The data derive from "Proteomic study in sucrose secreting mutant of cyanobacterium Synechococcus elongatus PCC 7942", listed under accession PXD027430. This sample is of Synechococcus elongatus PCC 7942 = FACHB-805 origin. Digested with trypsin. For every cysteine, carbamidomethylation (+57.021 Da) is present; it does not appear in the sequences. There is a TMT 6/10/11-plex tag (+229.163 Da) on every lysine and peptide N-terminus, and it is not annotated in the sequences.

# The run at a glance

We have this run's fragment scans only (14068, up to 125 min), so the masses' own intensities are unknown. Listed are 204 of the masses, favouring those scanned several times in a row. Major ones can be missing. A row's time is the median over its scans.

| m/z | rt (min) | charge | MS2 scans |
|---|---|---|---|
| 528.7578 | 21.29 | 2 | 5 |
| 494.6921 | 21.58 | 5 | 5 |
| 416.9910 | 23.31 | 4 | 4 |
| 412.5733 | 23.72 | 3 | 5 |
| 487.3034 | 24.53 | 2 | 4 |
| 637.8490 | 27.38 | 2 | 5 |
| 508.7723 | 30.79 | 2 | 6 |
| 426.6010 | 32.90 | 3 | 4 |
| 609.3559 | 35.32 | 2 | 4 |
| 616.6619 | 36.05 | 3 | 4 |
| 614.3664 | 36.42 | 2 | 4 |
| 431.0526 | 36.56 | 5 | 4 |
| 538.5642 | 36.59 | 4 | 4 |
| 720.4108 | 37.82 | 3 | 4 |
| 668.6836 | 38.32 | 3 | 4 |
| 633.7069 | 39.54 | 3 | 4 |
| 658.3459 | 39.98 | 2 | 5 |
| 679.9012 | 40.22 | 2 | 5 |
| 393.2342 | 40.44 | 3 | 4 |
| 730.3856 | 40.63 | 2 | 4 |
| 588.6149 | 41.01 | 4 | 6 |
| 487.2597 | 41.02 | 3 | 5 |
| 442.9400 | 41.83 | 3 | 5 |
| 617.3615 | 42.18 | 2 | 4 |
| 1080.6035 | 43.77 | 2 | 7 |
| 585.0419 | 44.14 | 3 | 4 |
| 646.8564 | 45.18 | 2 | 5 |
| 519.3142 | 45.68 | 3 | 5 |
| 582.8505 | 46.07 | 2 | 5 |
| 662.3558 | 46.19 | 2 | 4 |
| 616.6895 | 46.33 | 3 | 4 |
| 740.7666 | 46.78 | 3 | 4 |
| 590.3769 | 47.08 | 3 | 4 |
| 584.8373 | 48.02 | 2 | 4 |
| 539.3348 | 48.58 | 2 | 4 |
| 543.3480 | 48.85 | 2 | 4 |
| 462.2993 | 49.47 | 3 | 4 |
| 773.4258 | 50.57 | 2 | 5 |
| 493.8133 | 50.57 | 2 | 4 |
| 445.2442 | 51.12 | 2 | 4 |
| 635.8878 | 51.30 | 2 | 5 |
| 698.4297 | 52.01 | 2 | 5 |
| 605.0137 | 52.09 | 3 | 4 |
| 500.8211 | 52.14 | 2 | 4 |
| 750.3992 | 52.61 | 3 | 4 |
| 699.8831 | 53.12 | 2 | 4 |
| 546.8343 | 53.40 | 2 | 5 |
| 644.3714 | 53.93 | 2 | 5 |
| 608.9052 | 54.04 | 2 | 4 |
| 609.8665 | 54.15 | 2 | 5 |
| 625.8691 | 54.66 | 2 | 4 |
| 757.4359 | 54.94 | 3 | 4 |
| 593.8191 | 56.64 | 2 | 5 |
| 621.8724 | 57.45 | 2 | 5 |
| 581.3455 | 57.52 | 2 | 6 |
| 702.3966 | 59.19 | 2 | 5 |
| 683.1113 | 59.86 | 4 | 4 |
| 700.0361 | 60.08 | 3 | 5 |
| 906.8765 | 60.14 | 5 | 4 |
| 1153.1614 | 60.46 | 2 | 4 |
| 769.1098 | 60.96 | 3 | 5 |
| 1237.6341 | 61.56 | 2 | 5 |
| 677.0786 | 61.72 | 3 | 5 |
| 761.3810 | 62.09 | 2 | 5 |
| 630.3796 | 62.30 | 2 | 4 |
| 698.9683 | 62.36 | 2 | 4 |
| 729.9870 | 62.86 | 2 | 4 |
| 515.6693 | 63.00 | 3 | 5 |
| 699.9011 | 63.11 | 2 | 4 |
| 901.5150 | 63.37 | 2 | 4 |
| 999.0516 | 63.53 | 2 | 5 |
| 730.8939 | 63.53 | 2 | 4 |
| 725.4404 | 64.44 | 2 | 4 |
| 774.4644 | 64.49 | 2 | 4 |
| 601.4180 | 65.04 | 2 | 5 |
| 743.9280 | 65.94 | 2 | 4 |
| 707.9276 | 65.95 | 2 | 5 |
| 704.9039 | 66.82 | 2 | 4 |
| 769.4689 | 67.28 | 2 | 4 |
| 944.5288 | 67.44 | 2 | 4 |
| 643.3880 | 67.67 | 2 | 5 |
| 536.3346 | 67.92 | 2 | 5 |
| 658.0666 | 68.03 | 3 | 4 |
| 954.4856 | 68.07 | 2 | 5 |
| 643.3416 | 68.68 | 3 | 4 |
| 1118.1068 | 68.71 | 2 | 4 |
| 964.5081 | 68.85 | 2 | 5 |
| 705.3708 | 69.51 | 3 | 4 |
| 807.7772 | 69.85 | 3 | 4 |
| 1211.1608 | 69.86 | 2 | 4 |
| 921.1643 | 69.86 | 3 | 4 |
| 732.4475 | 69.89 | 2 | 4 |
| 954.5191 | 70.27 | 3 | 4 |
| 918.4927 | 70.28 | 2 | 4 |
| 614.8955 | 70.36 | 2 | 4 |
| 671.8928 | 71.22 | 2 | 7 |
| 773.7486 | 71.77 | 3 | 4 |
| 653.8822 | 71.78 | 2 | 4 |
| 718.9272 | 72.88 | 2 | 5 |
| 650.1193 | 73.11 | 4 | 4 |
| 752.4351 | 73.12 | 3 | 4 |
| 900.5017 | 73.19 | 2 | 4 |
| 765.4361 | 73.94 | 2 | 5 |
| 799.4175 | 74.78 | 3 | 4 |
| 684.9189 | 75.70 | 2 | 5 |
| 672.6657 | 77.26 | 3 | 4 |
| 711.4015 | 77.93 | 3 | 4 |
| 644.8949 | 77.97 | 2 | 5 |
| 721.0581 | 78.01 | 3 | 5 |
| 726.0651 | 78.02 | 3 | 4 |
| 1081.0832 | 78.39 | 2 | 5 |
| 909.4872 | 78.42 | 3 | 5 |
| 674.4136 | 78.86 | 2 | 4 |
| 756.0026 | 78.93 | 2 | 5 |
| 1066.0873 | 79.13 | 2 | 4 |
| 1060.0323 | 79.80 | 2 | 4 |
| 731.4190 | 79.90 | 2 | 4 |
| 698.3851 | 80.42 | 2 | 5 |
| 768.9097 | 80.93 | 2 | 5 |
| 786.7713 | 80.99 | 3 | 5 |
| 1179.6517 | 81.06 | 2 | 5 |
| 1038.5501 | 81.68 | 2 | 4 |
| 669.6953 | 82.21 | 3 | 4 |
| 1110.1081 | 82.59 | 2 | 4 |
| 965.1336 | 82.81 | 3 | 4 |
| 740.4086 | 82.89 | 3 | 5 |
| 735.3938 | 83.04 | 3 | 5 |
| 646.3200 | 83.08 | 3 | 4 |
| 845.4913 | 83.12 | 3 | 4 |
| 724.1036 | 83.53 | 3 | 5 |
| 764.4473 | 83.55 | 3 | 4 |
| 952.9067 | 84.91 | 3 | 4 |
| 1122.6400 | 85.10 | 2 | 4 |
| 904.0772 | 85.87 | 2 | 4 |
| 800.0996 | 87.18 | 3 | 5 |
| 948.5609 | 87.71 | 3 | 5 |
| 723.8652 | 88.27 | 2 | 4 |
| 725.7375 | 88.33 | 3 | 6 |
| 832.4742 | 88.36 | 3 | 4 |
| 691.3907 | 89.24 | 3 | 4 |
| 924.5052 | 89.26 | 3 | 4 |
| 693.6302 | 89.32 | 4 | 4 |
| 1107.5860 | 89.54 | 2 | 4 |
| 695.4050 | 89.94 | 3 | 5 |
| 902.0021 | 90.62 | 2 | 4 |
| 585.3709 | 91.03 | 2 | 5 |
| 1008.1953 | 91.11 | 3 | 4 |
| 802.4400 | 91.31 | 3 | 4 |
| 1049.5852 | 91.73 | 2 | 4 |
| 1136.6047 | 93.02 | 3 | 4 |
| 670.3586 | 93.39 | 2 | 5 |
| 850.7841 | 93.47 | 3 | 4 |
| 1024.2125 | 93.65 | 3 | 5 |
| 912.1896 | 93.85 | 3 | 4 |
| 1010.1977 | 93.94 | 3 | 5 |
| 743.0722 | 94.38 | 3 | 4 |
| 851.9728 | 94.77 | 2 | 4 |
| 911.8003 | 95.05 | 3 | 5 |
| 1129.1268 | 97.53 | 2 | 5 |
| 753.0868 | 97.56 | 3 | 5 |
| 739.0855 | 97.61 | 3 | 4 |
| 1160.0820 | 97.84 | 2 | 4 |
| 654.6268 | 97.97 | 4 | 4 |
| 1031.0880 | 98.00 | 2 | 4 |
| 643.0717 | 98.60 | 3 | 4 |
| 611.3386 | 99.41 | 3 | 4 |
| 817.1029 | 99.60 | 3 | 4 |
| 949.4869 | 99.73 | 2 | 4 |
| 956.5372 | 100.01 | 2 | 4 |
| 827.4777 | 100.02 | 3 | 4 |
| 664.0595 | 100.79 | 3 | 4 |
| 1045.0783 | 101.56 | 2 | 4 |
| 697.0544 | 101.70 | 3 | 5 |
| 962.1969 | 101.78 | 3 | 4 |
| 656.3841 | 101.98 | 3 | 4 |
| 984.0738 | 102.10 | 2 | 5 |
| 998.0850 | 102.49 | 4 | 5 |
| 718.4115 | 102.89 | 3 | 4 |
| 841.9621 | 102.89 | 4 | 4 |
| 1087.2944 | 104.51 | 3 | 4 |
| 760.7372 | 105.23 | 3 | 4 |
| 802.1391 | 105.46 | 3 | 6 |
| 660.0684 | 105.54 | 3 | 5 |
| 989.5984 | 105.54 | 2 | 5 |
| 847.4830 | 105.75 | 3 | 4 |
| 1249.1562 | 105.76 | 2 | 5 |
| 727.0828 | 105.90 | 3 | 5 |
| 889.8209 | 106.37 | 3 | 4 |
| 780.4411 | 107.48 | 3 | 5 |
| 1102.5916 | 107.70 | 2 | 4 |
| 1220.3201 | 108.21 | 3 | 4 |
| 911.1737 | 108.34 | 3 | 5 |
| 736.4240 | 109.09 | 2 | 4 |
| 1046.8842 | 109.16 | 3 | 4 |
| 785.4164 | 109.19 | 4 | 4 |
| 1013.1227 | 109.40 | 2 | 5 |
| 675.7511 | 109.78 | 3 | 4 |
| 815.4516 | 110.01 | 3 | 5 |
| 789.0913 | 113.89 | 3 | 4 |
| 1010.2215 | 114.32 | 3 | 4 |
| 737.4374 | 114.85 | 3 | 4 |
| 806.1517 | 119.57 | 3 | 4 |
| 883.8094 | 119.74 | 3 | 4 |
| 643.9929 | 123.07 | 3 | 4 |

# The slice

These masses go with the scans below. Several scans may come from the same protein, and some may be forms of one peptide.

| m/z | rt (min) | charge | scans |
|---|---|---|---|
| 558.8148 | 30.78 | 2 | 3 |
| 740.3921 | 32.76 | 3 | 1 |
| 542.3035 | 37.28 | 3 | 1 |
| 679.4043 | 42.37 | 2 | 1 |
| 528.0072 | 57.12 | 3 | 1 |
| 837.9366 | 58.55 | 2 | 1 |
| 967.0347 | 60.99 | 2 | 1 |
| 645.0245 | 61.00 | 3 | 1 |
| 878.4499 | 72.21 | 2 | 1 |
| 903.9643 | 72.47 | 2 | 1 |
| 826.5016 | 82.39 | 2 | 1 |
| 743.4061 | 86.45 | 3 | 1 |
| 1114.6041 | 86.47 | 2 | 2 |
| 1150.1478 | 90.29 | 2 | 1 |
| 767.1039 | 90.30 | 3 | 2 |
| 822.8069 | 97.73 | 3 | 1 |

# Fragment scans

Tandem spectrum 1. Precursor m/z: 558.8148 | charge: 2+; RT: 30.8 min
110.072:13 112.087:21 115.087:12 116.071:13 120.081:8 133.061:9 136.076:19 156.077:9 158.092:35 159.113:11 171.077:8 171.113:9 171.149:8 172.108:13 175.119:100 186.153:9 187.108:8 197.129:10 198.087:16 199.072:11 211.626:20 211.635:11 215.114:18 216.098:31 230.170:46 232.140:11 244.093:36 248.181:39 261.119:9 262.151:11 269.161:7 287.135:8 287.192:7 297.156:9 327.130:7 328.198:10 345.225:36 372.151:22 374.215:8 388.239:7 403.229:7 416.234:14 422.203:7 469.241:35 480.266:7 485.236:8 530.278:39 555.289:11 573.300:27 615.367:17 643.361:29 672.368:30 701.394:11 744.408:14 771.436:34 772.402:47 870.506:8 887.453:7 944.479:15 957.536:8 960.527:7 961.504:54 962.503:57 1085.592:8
Fragment ions: y1 175.12 | y2 232.14 | y3 345.23 | y6 701.39 | b1 287.19 | b2 416.23 | b3 530.28 | b4 643.36 | b5 772.40 | y1-NH3 158.09 | y2-NH3 215.11 | y3-NH3 328.20 | a2 388.24 | a4 615.37 | a5 744.41 | Imm-R-NH3 112.09 | whole tag 230.17
Potential peptides: {"GQ(deam)NLELGR": "99%"}
Source protein: sucrose-phosphate synthase (Synpcc7942_0808, Q31Q29)

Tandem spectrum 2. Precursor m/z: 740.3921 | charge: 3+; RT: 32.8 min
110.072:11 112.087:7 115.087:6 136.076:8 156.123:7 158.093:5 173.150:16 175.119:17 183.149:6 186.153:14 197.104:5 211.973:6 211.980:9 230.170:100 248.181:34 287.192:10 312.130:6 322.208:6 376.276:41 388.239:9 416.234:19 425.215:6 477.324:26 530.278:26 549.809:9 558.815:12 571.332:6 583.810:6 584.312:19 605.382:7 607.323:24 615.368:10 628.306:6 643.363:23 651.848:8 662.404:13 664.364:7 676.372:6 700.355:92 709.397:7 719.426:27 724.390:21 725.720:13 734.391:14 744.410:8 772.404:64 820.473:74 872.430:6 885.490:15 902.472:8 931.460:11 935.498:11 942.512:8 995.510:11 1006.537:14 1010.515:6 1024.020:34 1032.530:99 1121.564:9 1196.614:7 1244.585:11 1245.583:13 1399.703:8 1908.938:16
Compared with scan 1, the neutral mass is about 1102.54 Da heavier. Recurring here: scan 1's b1, b2, b3, b4 and b5.
Fragment ions: y1 376.28 | y2 477.32 | y3 605.38 | y4 662.40 | y5 719.43 | y6 820.47 | y7 935.50 | y8 1006.54 | y9 1121.56 | y12^2 724.39 | y15^2 902.47 | b1 287.19 | b2 416.23 | b3 530.28 | b4 643.36 | b5 772.40 | b6 885.49 | b7 942.51 | b8^2 549.81 | b9^2 607.32 | b11 1399.70 | b11^2 700.36 | b9-NH3 1196.61 | a2 388.24 | a4 615.37 | a5 744.41 | precursor-H2O^3 734.39 | Imm-R-NH3 112.09 | whole tag 230.17
Potential peptides: {"GQ(deam)NLELGRDADTGGQTK": "98%"}
Source protein: sucrose-phosphate synthase (Synpcc7942_0808, Q31Q29)

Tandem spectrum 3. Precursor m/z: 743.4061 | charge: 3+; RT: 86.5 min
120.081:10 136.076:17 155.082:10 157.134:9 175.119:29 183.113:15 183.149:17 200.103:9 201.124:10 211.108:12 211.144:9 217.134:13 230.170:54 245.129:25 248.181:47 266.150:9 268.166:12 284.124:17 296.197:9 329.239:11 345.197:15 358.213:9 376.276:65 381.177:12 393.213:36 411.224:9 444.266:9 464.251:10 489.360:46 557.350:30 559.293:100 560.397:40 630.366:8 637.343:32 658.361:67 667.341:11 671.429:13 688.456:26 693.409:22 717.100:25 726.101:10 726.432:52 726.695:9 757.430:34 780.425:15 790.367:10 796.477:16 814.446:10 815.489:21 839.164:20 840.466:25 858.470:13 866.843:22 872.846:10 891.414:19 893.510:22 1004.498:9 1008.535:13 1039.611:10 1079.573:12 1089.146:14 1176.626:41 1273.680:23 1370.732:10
Fragment ions: y1 175.12 | y5 667.34 | y6 780.43 | y7 893.51 | y8 1008.54 | y9 1079.57 | y10 1176.63 | y11 1273.68 | y11^2 637.34 | y12 1370.73 | b1 345.20 | b2 444.27 | b3 559.29 | b4 658.36 | b5 757.43 | b6 858.47 | b6-H2O 840.47 | a4 630.37 | internal-PPA 266.15 | internal-PAD 284.12 | internal-PPAD 381.18 | internal-TPPP 393.21 | Imm-Y 136.08 | whole tag 230.17
Potential peptides: {"DVDVVTPPPADILTEVYR": "99%"}
Source protein: Histidine biosynthesis bifunctional protein HisIE (hisI, Q31LP4)

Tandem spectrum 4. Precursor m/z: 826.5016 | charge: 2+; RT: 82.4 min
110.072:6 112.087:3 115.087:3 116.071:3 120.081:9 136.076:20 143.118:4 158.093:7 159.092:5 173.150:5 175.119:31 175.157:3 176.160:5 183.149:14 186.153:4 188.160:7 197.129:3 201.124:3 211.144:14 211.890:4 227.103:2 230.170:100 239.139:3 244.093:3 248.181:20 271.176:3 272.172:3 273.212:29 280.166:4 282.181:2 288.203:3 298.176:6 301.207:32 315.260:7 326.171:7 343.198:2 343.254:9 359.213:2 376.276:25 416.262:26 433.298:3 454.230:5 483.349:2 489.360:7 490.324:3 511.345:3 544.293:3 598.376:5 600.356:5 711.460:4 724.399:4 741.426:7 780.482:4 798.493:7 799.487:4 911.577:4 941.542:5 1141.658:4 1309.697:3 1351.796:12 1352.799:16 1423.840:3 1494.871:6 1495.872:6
Fragment ions: y1 175.12 | y2 288.20 | y3 416.26 | y6 741.43 | y8 941.54 | y10 1141.66 | y12 1351.80 | b1 301.21 | b3 511.35 | b4 598.38 | b5 711.46 | b6 798.49 | b7 911.58 | y1-NH3 158.09 | y2-NH3 271.18 | y6-NH3 724.40 | b6-H2O 780.48 | a1 273.21 | a3 483.35 | internal-PLS-H2O 280.17 | internal-PLS 298.18 | internal-PLD 326.17 | internal-PLDQ 454.23 | Imm-R-NH3 112.09 | whole tag 230.17 | y12 M+1 1352.80
Potential peptides: {"APLSLSLPLDQLR": "99%"}
Source protein: Histidine biosynthesis bifunctional protein HisIE (hisI, Q31LP4)

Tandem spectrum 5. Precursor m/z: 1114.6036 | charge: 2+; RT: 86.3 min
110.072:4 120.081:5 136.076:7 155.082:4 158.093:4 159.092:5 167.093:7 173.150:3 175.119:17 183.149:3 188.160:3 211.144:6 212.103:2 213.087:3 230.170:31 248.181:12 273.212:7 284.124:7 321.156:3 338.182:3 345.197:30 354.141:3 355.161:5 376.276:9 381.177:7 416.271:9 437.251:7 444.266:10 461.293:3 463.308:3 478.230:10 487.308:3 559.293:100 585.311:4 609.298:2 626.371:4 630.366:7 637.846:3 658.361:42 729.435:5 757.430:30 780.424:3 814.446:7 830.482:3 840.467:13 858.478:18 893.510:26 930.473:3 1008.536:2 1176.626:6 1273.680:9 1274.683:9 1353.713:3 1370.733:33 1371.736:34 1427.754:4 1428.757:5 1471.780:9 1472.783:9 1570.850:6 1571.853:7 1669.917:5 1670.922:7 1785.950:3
The same neutral mass as scan 3, in a different charge state and at about the same time. Recurring here: scan 3's b6, y1, y6, y7, y8, y10, y11 and y12.
Fragment ions: y1 175.12 | y2 338.18 | y3 437.25 | y6 780.42 | y7 893.51 | y8 1008.54 | y10 1176.63 | y11 1273.68 | y12 1370.73 | y13 1471.78 | y14 1570.85 | y15 1669.92 | b1 345.20 | b2 444.27 | b3 559.29 | b4 658.36 | b5 757.43 | b6 858.48 | y1-NH3 158.09 | y2-NH3 321.16 | y12-NH3 1353.71 | b6-H2O 840.47 | a2 416.27 | a4 630.37 | a5 729.44 | a6 830.48 | internal-PAD 284.12 | internal-PPAD 381.18 | internal-PPPAD 478.23 | Imm-Y 136.08 | whole tag 230.17 | y11 M+1 1274.68 | y12 M+1 1371.74 | y13 M+1 1472.78 | y14 M+1 1571.85 | y15 M+1 1670.92
Potential peptides: {"DVDVVTPPPADILTEVYR": "99%"}
Source protein: Histidine biosynthesis bifunctional protein HisIE (hisI, Q31LP4)

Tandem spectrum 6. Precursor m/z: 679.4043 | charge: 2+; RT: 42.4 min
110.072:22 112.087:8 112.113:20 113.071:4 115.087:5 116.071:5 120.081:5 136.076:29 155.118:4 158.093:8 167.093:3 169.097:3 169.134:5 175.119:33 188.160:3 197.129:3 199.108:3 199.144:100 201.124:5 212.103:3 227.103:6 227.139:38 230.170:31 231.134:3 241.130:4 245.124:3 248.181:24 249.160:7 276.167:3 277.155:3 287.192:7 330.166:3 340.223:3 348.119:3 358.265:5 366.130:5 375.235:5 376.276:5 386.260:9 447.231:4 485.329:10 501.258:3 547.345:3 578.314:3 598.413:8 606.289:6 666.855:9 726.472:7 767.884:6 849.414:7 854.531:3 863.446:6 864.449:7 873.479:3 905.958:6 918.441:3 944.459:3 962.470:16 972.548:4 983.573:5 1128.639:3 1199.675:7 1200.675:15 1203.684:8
Fragment ions: y1 175.12 | y3 375.24 | y7 873.48 | y8 972.55 | b1 287.19 | b2 386.26 | b3 485.33 | b4 598.41 | b5 726.47 | b6 854.53 | b7 983.57 | y1-NH3 158.09 | y2-NH3 245.12 | a2 358.27 | Imm-R-NH3 112.09 | whole tag 230.17
Potential peptides: {"GVVLQQELSR": "99%"}
Source protein: sucrose-phosphate synthase (Synpcc7942_0808, Q31Q29)

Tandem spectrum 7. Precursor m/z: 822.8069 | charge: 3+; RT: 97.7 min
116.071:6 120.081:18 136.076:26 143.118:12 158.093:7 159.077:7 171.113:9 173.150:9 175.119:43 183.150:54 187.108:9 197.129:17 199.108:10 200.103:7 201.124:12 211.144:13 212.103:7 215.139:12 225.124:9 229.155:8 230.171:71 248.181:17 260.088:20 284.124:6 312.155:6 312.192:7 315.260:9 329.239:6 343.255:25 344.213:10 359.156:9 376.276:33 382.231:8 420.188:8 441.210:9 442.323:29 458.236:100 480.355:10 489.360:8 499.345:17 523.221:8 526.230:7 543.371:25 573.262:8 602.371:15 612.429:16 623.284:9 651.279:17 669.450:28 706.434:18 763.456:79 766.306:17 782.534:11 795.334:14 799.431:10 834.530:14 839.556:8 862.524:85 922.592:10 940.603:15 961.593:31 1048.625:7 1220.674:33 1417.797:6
Fragment ions: y1 175.12 | y4 458.24 | y5 573.26 | y7 799.43 | b1 329.24 | b3 499.35 | b4 612.43 | b5 669.45 | b6 782.53 | b7 839.56 | b8 940.60 | y1-NH3 158.09 | y4-NH3 441.21 | b8-H2O 922.59 | internal-DPA 284.12 | whole tag 230.17
Potential peptides: {"VGLLGLGTVGTGTAQILLDPADR": "98%"}
Source protein: Homoserine dehydrogenase (Synpcc7942_2090, Q31LE9)

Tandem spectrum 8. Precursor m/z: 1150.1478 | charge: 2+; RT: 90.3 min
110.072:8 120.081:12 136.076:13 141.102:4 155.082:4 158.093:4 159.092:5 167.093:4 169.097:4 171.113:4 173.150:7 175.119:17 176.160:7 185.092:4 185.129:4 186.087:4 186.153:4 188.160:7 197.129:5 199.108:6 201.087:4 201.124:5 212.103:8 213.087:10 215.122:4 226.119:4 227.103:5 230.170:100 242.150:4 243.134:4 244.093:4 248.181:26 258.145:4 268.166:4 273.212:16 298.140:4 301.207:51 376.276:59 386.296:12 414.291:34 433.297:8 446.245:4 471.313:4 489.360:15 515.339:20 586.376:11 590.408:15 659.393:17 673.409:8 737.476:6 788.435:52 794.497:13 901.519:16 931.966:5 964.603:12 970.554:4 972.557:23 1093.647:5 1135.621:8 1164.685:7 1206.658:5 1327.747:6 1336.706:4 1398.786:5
Fragment ions: y1 376.28 | y2 489.36 | y3 590.41 | y4 737.48 | y5 794.50 | y7 964.60 | y8 1093.65 | y9 1164.69 | y10 1327.75 | y11 1398.79 | b1 301.21 | b2 414.29 | b3 515.34 | b4 586.38 | b5 673.41 | b6 788.44 | b7 901.52 | b8 972.56 | b9 1135.62 | b10 1206.66 | a1 273.21 | a2 386.30 | internal-GL 171.11 | internal-IA 185.13 | internal-AE 201.09 | Imm-F 120.08 | Imm-Y 136.08 | whole tag 230.17
Potential peptides: {"AITASDIAYAEGLGFTIK": "99%"}
Source protein: Homoserine dehydrogenase (Synpcc7942_2090, Q31LE9)

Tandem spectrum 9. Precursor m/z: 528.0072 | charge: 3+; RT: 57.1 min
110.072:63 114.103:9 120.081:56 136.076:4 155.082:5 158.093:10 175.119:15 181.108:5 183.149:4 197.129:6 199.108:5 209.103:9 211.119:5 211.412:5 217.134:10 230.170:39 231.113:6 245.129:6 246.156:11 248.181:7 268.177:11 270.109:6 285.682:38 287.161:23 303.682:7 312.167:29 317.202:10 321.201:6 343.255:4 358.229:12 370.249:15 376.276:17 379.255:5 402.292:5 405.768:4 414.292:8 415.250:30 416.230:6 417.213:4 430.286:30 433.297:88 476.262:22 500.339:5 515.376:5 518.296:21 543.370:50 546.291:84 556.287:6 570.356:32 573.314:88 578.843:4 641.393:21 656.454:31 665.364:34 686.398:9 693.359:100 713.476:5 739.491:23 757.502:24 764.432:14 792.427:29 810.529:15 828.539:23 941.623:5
Fragment ions: y1 376.28 | y2 433.30 | y3 570.36 | y3^2 285.68 | y4 641.39 | y4^2 321.20 | b1 317.20 | b2 430.29 | b3 543.37 | b4 656.45 | b5 757.50 | b6 828.54 | b7 941.62 | b5-H2O 739.49 | b6-H2O 810.53 | a2 402.29 | a3 515.38 | Imm-H 110.07 | whole tag 230.17
Potential peptides: {"SLILTAIAHGK": "99%"}
Source protein: Homoserine dehydrogenase (Synpcc7942_2090, Q31LE9)

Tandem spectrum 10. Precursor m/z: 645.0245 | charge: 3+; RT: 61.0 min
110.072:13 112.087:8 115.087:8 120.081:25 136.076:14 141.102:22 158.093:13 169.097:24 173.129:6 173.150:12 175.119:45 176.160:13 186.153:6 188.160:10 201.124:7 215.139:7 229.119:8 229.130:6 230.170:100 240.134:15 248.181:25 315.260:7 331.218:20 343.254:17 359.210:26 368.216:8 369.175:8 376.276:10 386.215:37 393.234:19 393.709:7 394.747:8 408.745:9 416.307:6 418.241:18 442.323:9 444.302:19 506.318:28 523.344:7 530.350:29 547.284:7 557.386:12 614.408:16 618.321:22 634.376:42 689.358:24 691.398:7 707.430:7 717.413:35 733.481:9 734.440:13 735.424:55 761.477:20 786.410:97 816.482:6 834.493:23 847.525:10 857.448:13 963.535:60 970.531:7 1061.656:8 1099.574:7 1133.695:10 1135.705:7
Fragment ions: y1 175.12 | y4 418.24 | y5 547.28 | y6 618.32 | y7 689.36 | y8 786.41 | y8^2 393.71 | y9 857.45 | y10 970.53 | y11 1099.57 | b1 393.23 | b2 506.32 | b3 634.38 | b4 735.42 | b5 834.49 | b6 963.54 | y1-NH3 158.09 | y2-NH3 229.13 | b4-H2O 717.41 | b5-H2O 816.48 | a4 707.43 | internal-AP-CO 141.10 | internal-AP 169.10 | internal-TV-CO 173.13 | internal-TV 201.12 | internal-VE 229.12 | internal-APA 240.13 | internal-PAAE 369.18 | Imm-R-NH3 112.09 | Imm-Y 136.08 | whole tag 230.17
Potential peptides: {"YLQTVELAPAAETAAR": "99%"}
Source protein: Homoserine dehydrogenase (Synpcc7942_2090, Q31LE9)

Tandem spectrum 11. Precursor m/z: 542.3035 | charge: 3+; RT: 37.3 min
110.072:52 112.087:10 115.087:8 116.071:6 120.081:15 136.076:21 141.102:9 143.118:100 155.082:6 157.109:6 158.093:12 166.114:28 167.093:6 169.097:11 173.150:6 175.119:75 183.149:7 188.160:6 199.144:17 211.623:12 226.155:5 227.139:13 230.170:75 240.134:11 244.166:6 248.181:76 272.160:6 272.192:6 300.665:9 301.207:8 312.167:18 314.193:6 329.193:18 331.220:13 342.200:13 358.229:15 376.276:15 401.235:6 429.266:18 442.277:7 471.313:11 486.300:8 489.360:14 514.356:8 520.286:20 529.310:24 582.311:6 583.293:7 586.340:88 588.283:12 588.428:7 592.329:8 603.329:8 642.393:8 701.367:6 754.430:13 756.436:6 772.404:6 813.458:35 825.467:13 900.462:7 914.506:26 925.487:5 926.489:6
Fragment ions: y1 175.12 | y2 331.22 | y2^2 166.11 | y5^2 300.67 | y10^2 520.29 | b1 301.21 | b2 358.23 | b3 471.31 | b4 586.34 | b6 754.43 | b7 825.47 | y1-H2O 157.11 | y1-NH3 158.09 | y2-NH3 314.19 | y5-H2O 582.31 | y5-NH3 583.29 | y9-NH3 925.49 | internal-PAA 240.13 | internal-ALS 272.16 | Imm-R-NH3 112.09 | whole tag 230.17 | y9-NH3 M+1 926.49
Potential peptides: {"AGLDPAALSPGDRR": "99%"}
Source protein: Uncharacterized lipoprotein syc1174_c (syc1174_c, P08452)
Further peaks fit a co-eluting peptide: NEDIAQHVLK, 3+, precursor 542.32. Ions: y1 376.28 | y2 489.36 | b3 588.28 | y3 588.43 | b4 701.37 | b5 772.40 | b6 900.46

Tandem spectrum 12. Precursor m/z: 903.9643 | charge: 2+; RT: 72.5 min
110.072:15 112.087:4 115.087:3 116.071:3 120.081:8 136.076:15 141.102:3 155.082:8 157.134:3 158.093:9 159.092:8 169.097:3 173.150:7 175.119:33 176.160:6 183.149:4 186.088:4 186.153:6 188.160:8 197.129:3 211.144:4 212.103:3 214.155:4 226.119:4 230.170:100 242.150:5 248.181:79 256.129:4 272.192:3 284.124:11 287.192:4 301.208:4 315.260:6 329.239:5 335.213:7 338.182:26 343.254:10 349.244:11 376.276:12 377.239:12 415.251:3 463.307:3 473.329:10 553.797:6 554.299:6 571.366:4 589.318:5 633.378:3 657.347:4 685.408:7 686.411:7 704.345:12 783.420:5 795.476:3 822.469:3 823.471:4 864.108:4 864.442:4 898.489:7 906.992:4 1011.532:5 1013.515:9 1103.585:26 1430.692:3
Fragment ions: y1 175.12 | y2 338.18 | y10 1103.59 | y13 1430.69 | b1 377.24 | b3 589.32 | b4 704.35 | y1-NH3 158.09 | a1 349.24 | internal-PGA 226.12 | internal-GAI 242.15 | Imm-R-NH3 112.09 | Imm-F 120.08 | Imm-Y 136.08 | whole tag 230.17
Potential peptides: {"FPDDPGAIALQDYR": "90%"}
Source protein: Uncharacterized lipoprotein syc1174_c (syc1174_c, P08452)

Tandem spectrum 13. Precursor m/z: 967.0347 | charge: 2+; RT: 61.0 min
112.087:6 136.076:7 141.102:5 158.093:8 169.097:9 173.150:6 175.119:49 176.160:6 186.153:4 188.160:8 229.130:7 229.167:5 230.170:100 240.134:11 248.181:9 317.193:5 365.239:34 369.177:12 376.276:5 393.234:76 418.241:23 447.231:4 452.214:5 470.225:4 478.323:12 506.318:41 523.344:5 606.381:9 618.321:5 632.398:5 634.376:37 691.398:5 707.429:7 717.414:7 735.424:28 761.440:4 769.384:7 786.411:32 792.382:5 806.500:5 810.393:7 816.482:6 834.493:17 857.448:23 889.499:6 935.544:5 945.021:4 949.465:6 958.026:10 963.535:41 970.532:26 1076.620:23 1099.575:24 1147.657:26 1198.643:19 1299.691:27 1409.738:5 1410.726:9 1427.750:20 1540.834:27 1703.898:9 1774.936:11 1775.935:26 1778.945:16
Same neutral mass as scan 10, at another charge and at about the same time. The peaks in common include that scan's b6, y1, y4, y6, y8, y9, y10 and y11.
Fragment ions: y1 175.12 | y3 317.19 | y4 418.24 | y6 618.32 | y8 786.41 | y9 857.45 | y10 970.53 | y11 1099.58 | y12 1198.64 | y13 1299.69 | y14 1427.75 | y15 1540.83 | b1 393.23 | b2 506.32 | b3 634.38 | b4 735.42 | b5 834.49 | b6 963.54 | b7 1076.62 | b8 1147.66 | y1-NH3 158.09 | y2-NH3 229.13 | y8-NH3 769.38 | y14-H2O 1409.74 | y14-NH3 1410.73 | b4-H2O 717.41 | b5-H2O 816.48 | a1 365.24 | a2 478.32 | a3 606.38 | a4 707.43 | a5 806.50 | a6 935.54 | precursor-H2O^2 958.03 | internal-AP-CO 141.10 | internal-AP 169.10 | internal-APA 240.13 | internal-PAAE 369.18 | internal-PAAET 470.23 | Imm-R-NH3 112.09 | Imm-Y 136.08 | whole tag 230.17
Potential peptides: {"YLQTVELAPAAETAAR": "99%"}
Source protein: Homoserine dehydrogenase (Synpcc7942_2090, Q31LE9)

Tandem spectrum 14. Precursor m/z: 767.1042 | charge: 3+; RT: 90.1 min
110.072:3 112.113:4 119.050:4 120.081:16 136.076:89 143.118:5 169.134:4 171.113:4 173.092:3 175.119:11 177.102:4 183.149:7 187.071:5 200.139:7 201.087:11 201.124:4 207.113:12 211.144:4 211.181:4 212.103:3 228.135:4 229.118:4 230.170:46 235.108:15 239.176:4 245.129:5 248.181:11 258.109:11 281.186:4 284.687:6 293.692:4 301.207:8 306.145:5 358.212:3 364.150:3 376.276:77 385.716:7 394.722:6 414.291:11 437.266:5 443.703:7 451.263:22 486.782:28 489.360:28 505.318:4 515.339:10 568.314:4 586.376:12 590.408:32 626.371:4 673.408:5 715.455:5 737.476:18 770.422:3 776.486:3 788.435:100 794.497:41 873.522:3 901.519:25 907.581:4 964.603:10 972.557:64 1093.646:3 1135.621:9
The same neutral mass as scan 8, at another charge and at about the same time. Recurring here: scan 8's b9, y1, y2, y3, y4, y5, y7 and y8.
Fragment ions: y1 376.28 | y2 489.36 | y3 590.41 | y4 737.48 | y5 794.50 | y6 907.58 | y7 964.60 | y8 1093.65 | b1 301.21 | b2 414.29 | b3 515.34 | b4 586.38 | b5 673.41 | b6 788.44 | b7 901.52 | b8 972.56 | b9 1135.62 | y5-H2O 776.49 | b6-H2O 770.42 | a7 873.52 | internal-GL-CO 143.12 | internal-GL 171.11 | internal-TA 173.09 | internal-EG 187.07 | internal-AE 201.09 | internal-DI-CO 201.12 | internal-AY-CO 207.11 | internal-GLG 228.14 | internal-DI 229.12 | internal-AY 235.11 | internal-AEG 258.11 | internal-AYA 306.15 | internal-YAE 364.15 | Imm-F 120.08 | Imm-Y 136.08 | whole tag 230.17
Potential peptides: {"AITASDIAYAEGLGFTIK": "99%"}
Source protein: Homoserine dehydrogenase (Synpcc7942_2090, Q31LE9)

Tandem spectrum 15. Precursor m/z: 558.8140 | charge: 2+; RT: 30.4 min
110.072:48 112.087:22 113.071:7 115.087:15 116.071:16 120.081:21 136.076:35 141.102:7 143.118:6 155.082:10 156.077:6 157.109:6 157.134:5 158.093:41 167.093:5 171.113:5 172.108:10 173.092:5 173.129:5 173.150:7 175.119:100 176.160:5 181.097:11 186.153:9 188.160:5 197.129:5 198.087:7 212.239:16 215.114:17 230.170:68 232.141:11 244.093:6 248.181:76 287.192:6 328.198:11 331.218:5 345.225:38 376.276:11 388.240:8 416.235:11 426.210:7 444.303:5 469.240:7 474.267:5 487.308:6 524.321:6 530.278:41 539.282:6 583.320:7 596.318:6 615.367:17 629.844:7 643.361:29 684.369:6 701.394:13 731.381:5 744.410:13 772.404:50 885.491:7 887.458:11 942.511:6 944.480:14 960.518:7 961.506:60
The same precursor as scan 1 and at about the same time. The peaks in common include that scan's b2, b3, b4, b5, y1, y2, y3 and y6.
Fragment ions: y1 175.12 | y2 232.14 | y3 345.23 | y4 474.27 | y6 701.39 | b1 287.19 | b2 416.24 | b3 530.28 | b4 643.36 | b5 772.40 | b6 885.49 | b7 942.51 | y1-H2O 157.11 | y1-NH3 158.09 | y2-NH3 215.11 | y3-NH3 328.20 | y6-NH3 684.37 | a2 388.24 | a4 615.37 | a5 744.41 | Imm-R-NH3 112.09 | whole tag 230.17
Potential peptides: {"GQ(deam)NLELGR": "99%"}
Source protein: sucrose-phosphate synthase (Synpcc7942_0808, Q31Q29)

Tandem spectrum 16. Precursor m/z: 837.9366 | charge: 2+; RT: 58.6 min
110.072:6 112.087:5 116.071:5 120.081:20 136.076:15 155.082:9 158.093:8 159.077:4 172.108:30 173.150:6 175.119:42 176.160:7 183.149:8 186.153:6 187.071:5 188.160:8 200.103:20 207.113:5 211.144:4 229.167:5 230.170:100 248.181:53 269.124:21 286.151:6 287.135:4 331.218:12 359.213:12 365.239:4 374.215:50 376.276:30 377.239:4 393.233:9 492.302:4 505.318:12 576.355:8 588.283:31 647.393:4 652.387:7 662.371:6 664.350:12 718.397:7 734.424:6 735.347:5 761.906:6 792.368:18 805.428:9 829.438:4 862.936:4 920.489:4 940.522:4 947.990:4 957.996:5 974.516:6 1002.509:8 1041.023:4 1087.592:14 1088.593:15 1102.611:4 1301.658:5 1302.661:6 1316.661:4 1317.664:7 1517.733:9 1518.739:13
Fragment ions: y1 175.12 | y3 374.22 | y9 940.52 | y10 1087.59 | y13 1316.66 | b1 359.21 | b4 588.28 | b5 735.35 | b6 792.37 | b8 1002.51 | b11 1301.66 | y1-NH3 158.09 | y2-NH3 286.15 | a1 331.22 | a8 974.52 | Imm-R-NH3 112.09 | Imm-F 120.08 | whole tag 230.17 | y10 M+1 1088.59 | b11 M+1 1302.66
Potential peptides: {"EGGDFGPILADAQR": "99%"}
Source protein: Homoserine dehydrogenase (Synpcc7942_2090, Q31LE9)

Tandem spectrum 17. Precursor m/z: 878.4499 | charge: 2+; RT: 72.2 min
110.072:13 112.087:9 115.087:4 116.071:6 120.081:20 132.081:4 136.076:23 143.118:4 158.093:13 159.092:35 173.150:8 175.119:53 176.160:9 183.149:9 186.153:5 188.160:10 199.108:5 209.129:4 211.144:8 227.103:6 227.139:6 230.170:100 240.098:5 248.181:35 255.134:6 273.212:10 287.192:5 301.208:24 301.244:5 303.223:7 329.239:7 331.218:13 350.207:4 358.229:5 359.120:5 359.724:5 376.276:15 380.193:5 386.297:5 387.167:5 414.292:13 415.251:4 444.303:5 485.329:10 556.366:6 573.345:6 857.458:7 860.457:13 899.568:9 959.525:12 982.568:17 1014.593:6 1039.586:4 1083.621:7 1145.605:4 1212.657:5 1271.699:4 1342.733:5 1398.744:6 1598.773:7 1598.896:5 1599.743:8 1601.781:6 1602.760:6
Fragment ions: y1 175.12 | b1 331.22 | b2 444.30 | b3 573.35 | b6 860.46 | b7 959.53 | b8 1145.61 | y1-NH3 158.09 | a1 303.22 | Imm-R-NH3 112.09 | Imm-Y 136.08 | Imm-W 159.09 | whole tag 230.17
Potential peptides: {"TLETGEVWYWSR": "99%"}
Source protein: Histidine biosynthesis bifunctional protein HisIE (hisI, Q31LP4)
Further peaks fit a co-eluting peptide: AIAAADDVTLVGAIAR, 2+, precursor 878.51. Ions: b2 414.29 | b3 485.33 | b4 556.37 | b7 857.46 | y9 899.57 | y10 1014.59 | y13 1271.70 | y14 1342.73

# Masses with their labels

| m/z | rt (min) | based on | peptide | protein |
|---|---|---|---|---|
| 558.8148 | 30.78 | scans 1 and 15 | GQ(deam)NLELGR | sucrose-phosphate synthase (Q31Q29) |
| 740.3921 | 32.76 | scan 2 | GQ(deam)NLELGRDADTGGQTK | sucrose-phosphate synthase (Q31Q29) |
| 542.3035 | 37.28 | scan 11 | AGLDPAALSPGDRR | syc1174_c |
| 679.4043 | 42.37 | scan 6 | GVVLQQELSR | sucrose-phosphate synthase (Q31Q29) |
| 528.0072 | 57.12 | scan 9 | SLILTAIAHGK | Homoserine dehydrogenase (Q31LE9) |
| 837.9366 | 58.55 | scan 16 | EGGDFGPILADAQR | Homoserine dehydrogenase (Q31LE9) |
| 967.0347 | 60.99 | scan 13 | YLQTVELAPAAETAAR | Homoserine dehydrogenase (Q31LE9) |
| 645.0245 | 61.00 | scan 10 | YLQTVELAPAAETAAR | Homoserine dehydrogenase (Q31LE9) |
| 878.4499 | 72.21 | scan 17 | TLETGEVWYWSR | hisI |
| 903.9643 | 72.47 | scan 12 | FPDDPGAIALQDYR | syc1174_c |
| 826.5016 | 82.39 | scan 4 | APLSLSLPLDQLR | hisI |
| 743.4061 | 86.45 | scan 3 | DVDVVTPPPADILTEVYR | hisI |
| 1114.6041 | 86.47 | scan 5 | DVDVVTPPPADILTEVYR | hisI |
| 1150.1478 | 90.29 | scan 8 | AITASDIAYAEGLGFTIK | Homoserine dehydrogenase (Q31LE9) |
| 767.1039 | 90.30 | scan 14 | AITASDIAYAEGLGFTIK | Homoserine dehydrogenase (Q31LE9) |
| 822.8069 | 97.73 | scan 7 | VGLLGLGTVGTGTAQILLDPADR | Homoserine dehydrogenase (Q31LE9) |

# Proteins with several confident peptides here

- Scans 1, 2, 6 and 15: 3 peptides of sucrose-phosphate synthase (Synpcc7942_0808, Q31Q29). These scans cover residues 19-35 and 237-246 of its 709 residues.
- Scans 3, 4, 5 and 17: 3 peptides of Histidine biosynthesis bifunctional protein HisIE (hisI, Q31LP4). These scans cover residues 2-14, 47-58 and 111-128 of its 211 residues.
- Scans 7, 8, 9, 10, 13, 14 and 16: 5 peptides of Homoserine dehydrogenase (Synpcc7942_2090, Q31LE9). These scans cover residues 18-40, 98-108, 182-195, 240-257 and 352-367 of its 445 residues.
- Scans 11 and 12: 2 peptides of Uncharacterized lipoprotein syc1174_c (syc1174_c, P08452). These scans cover residues 170-183 and 332-345 of its 359 residues.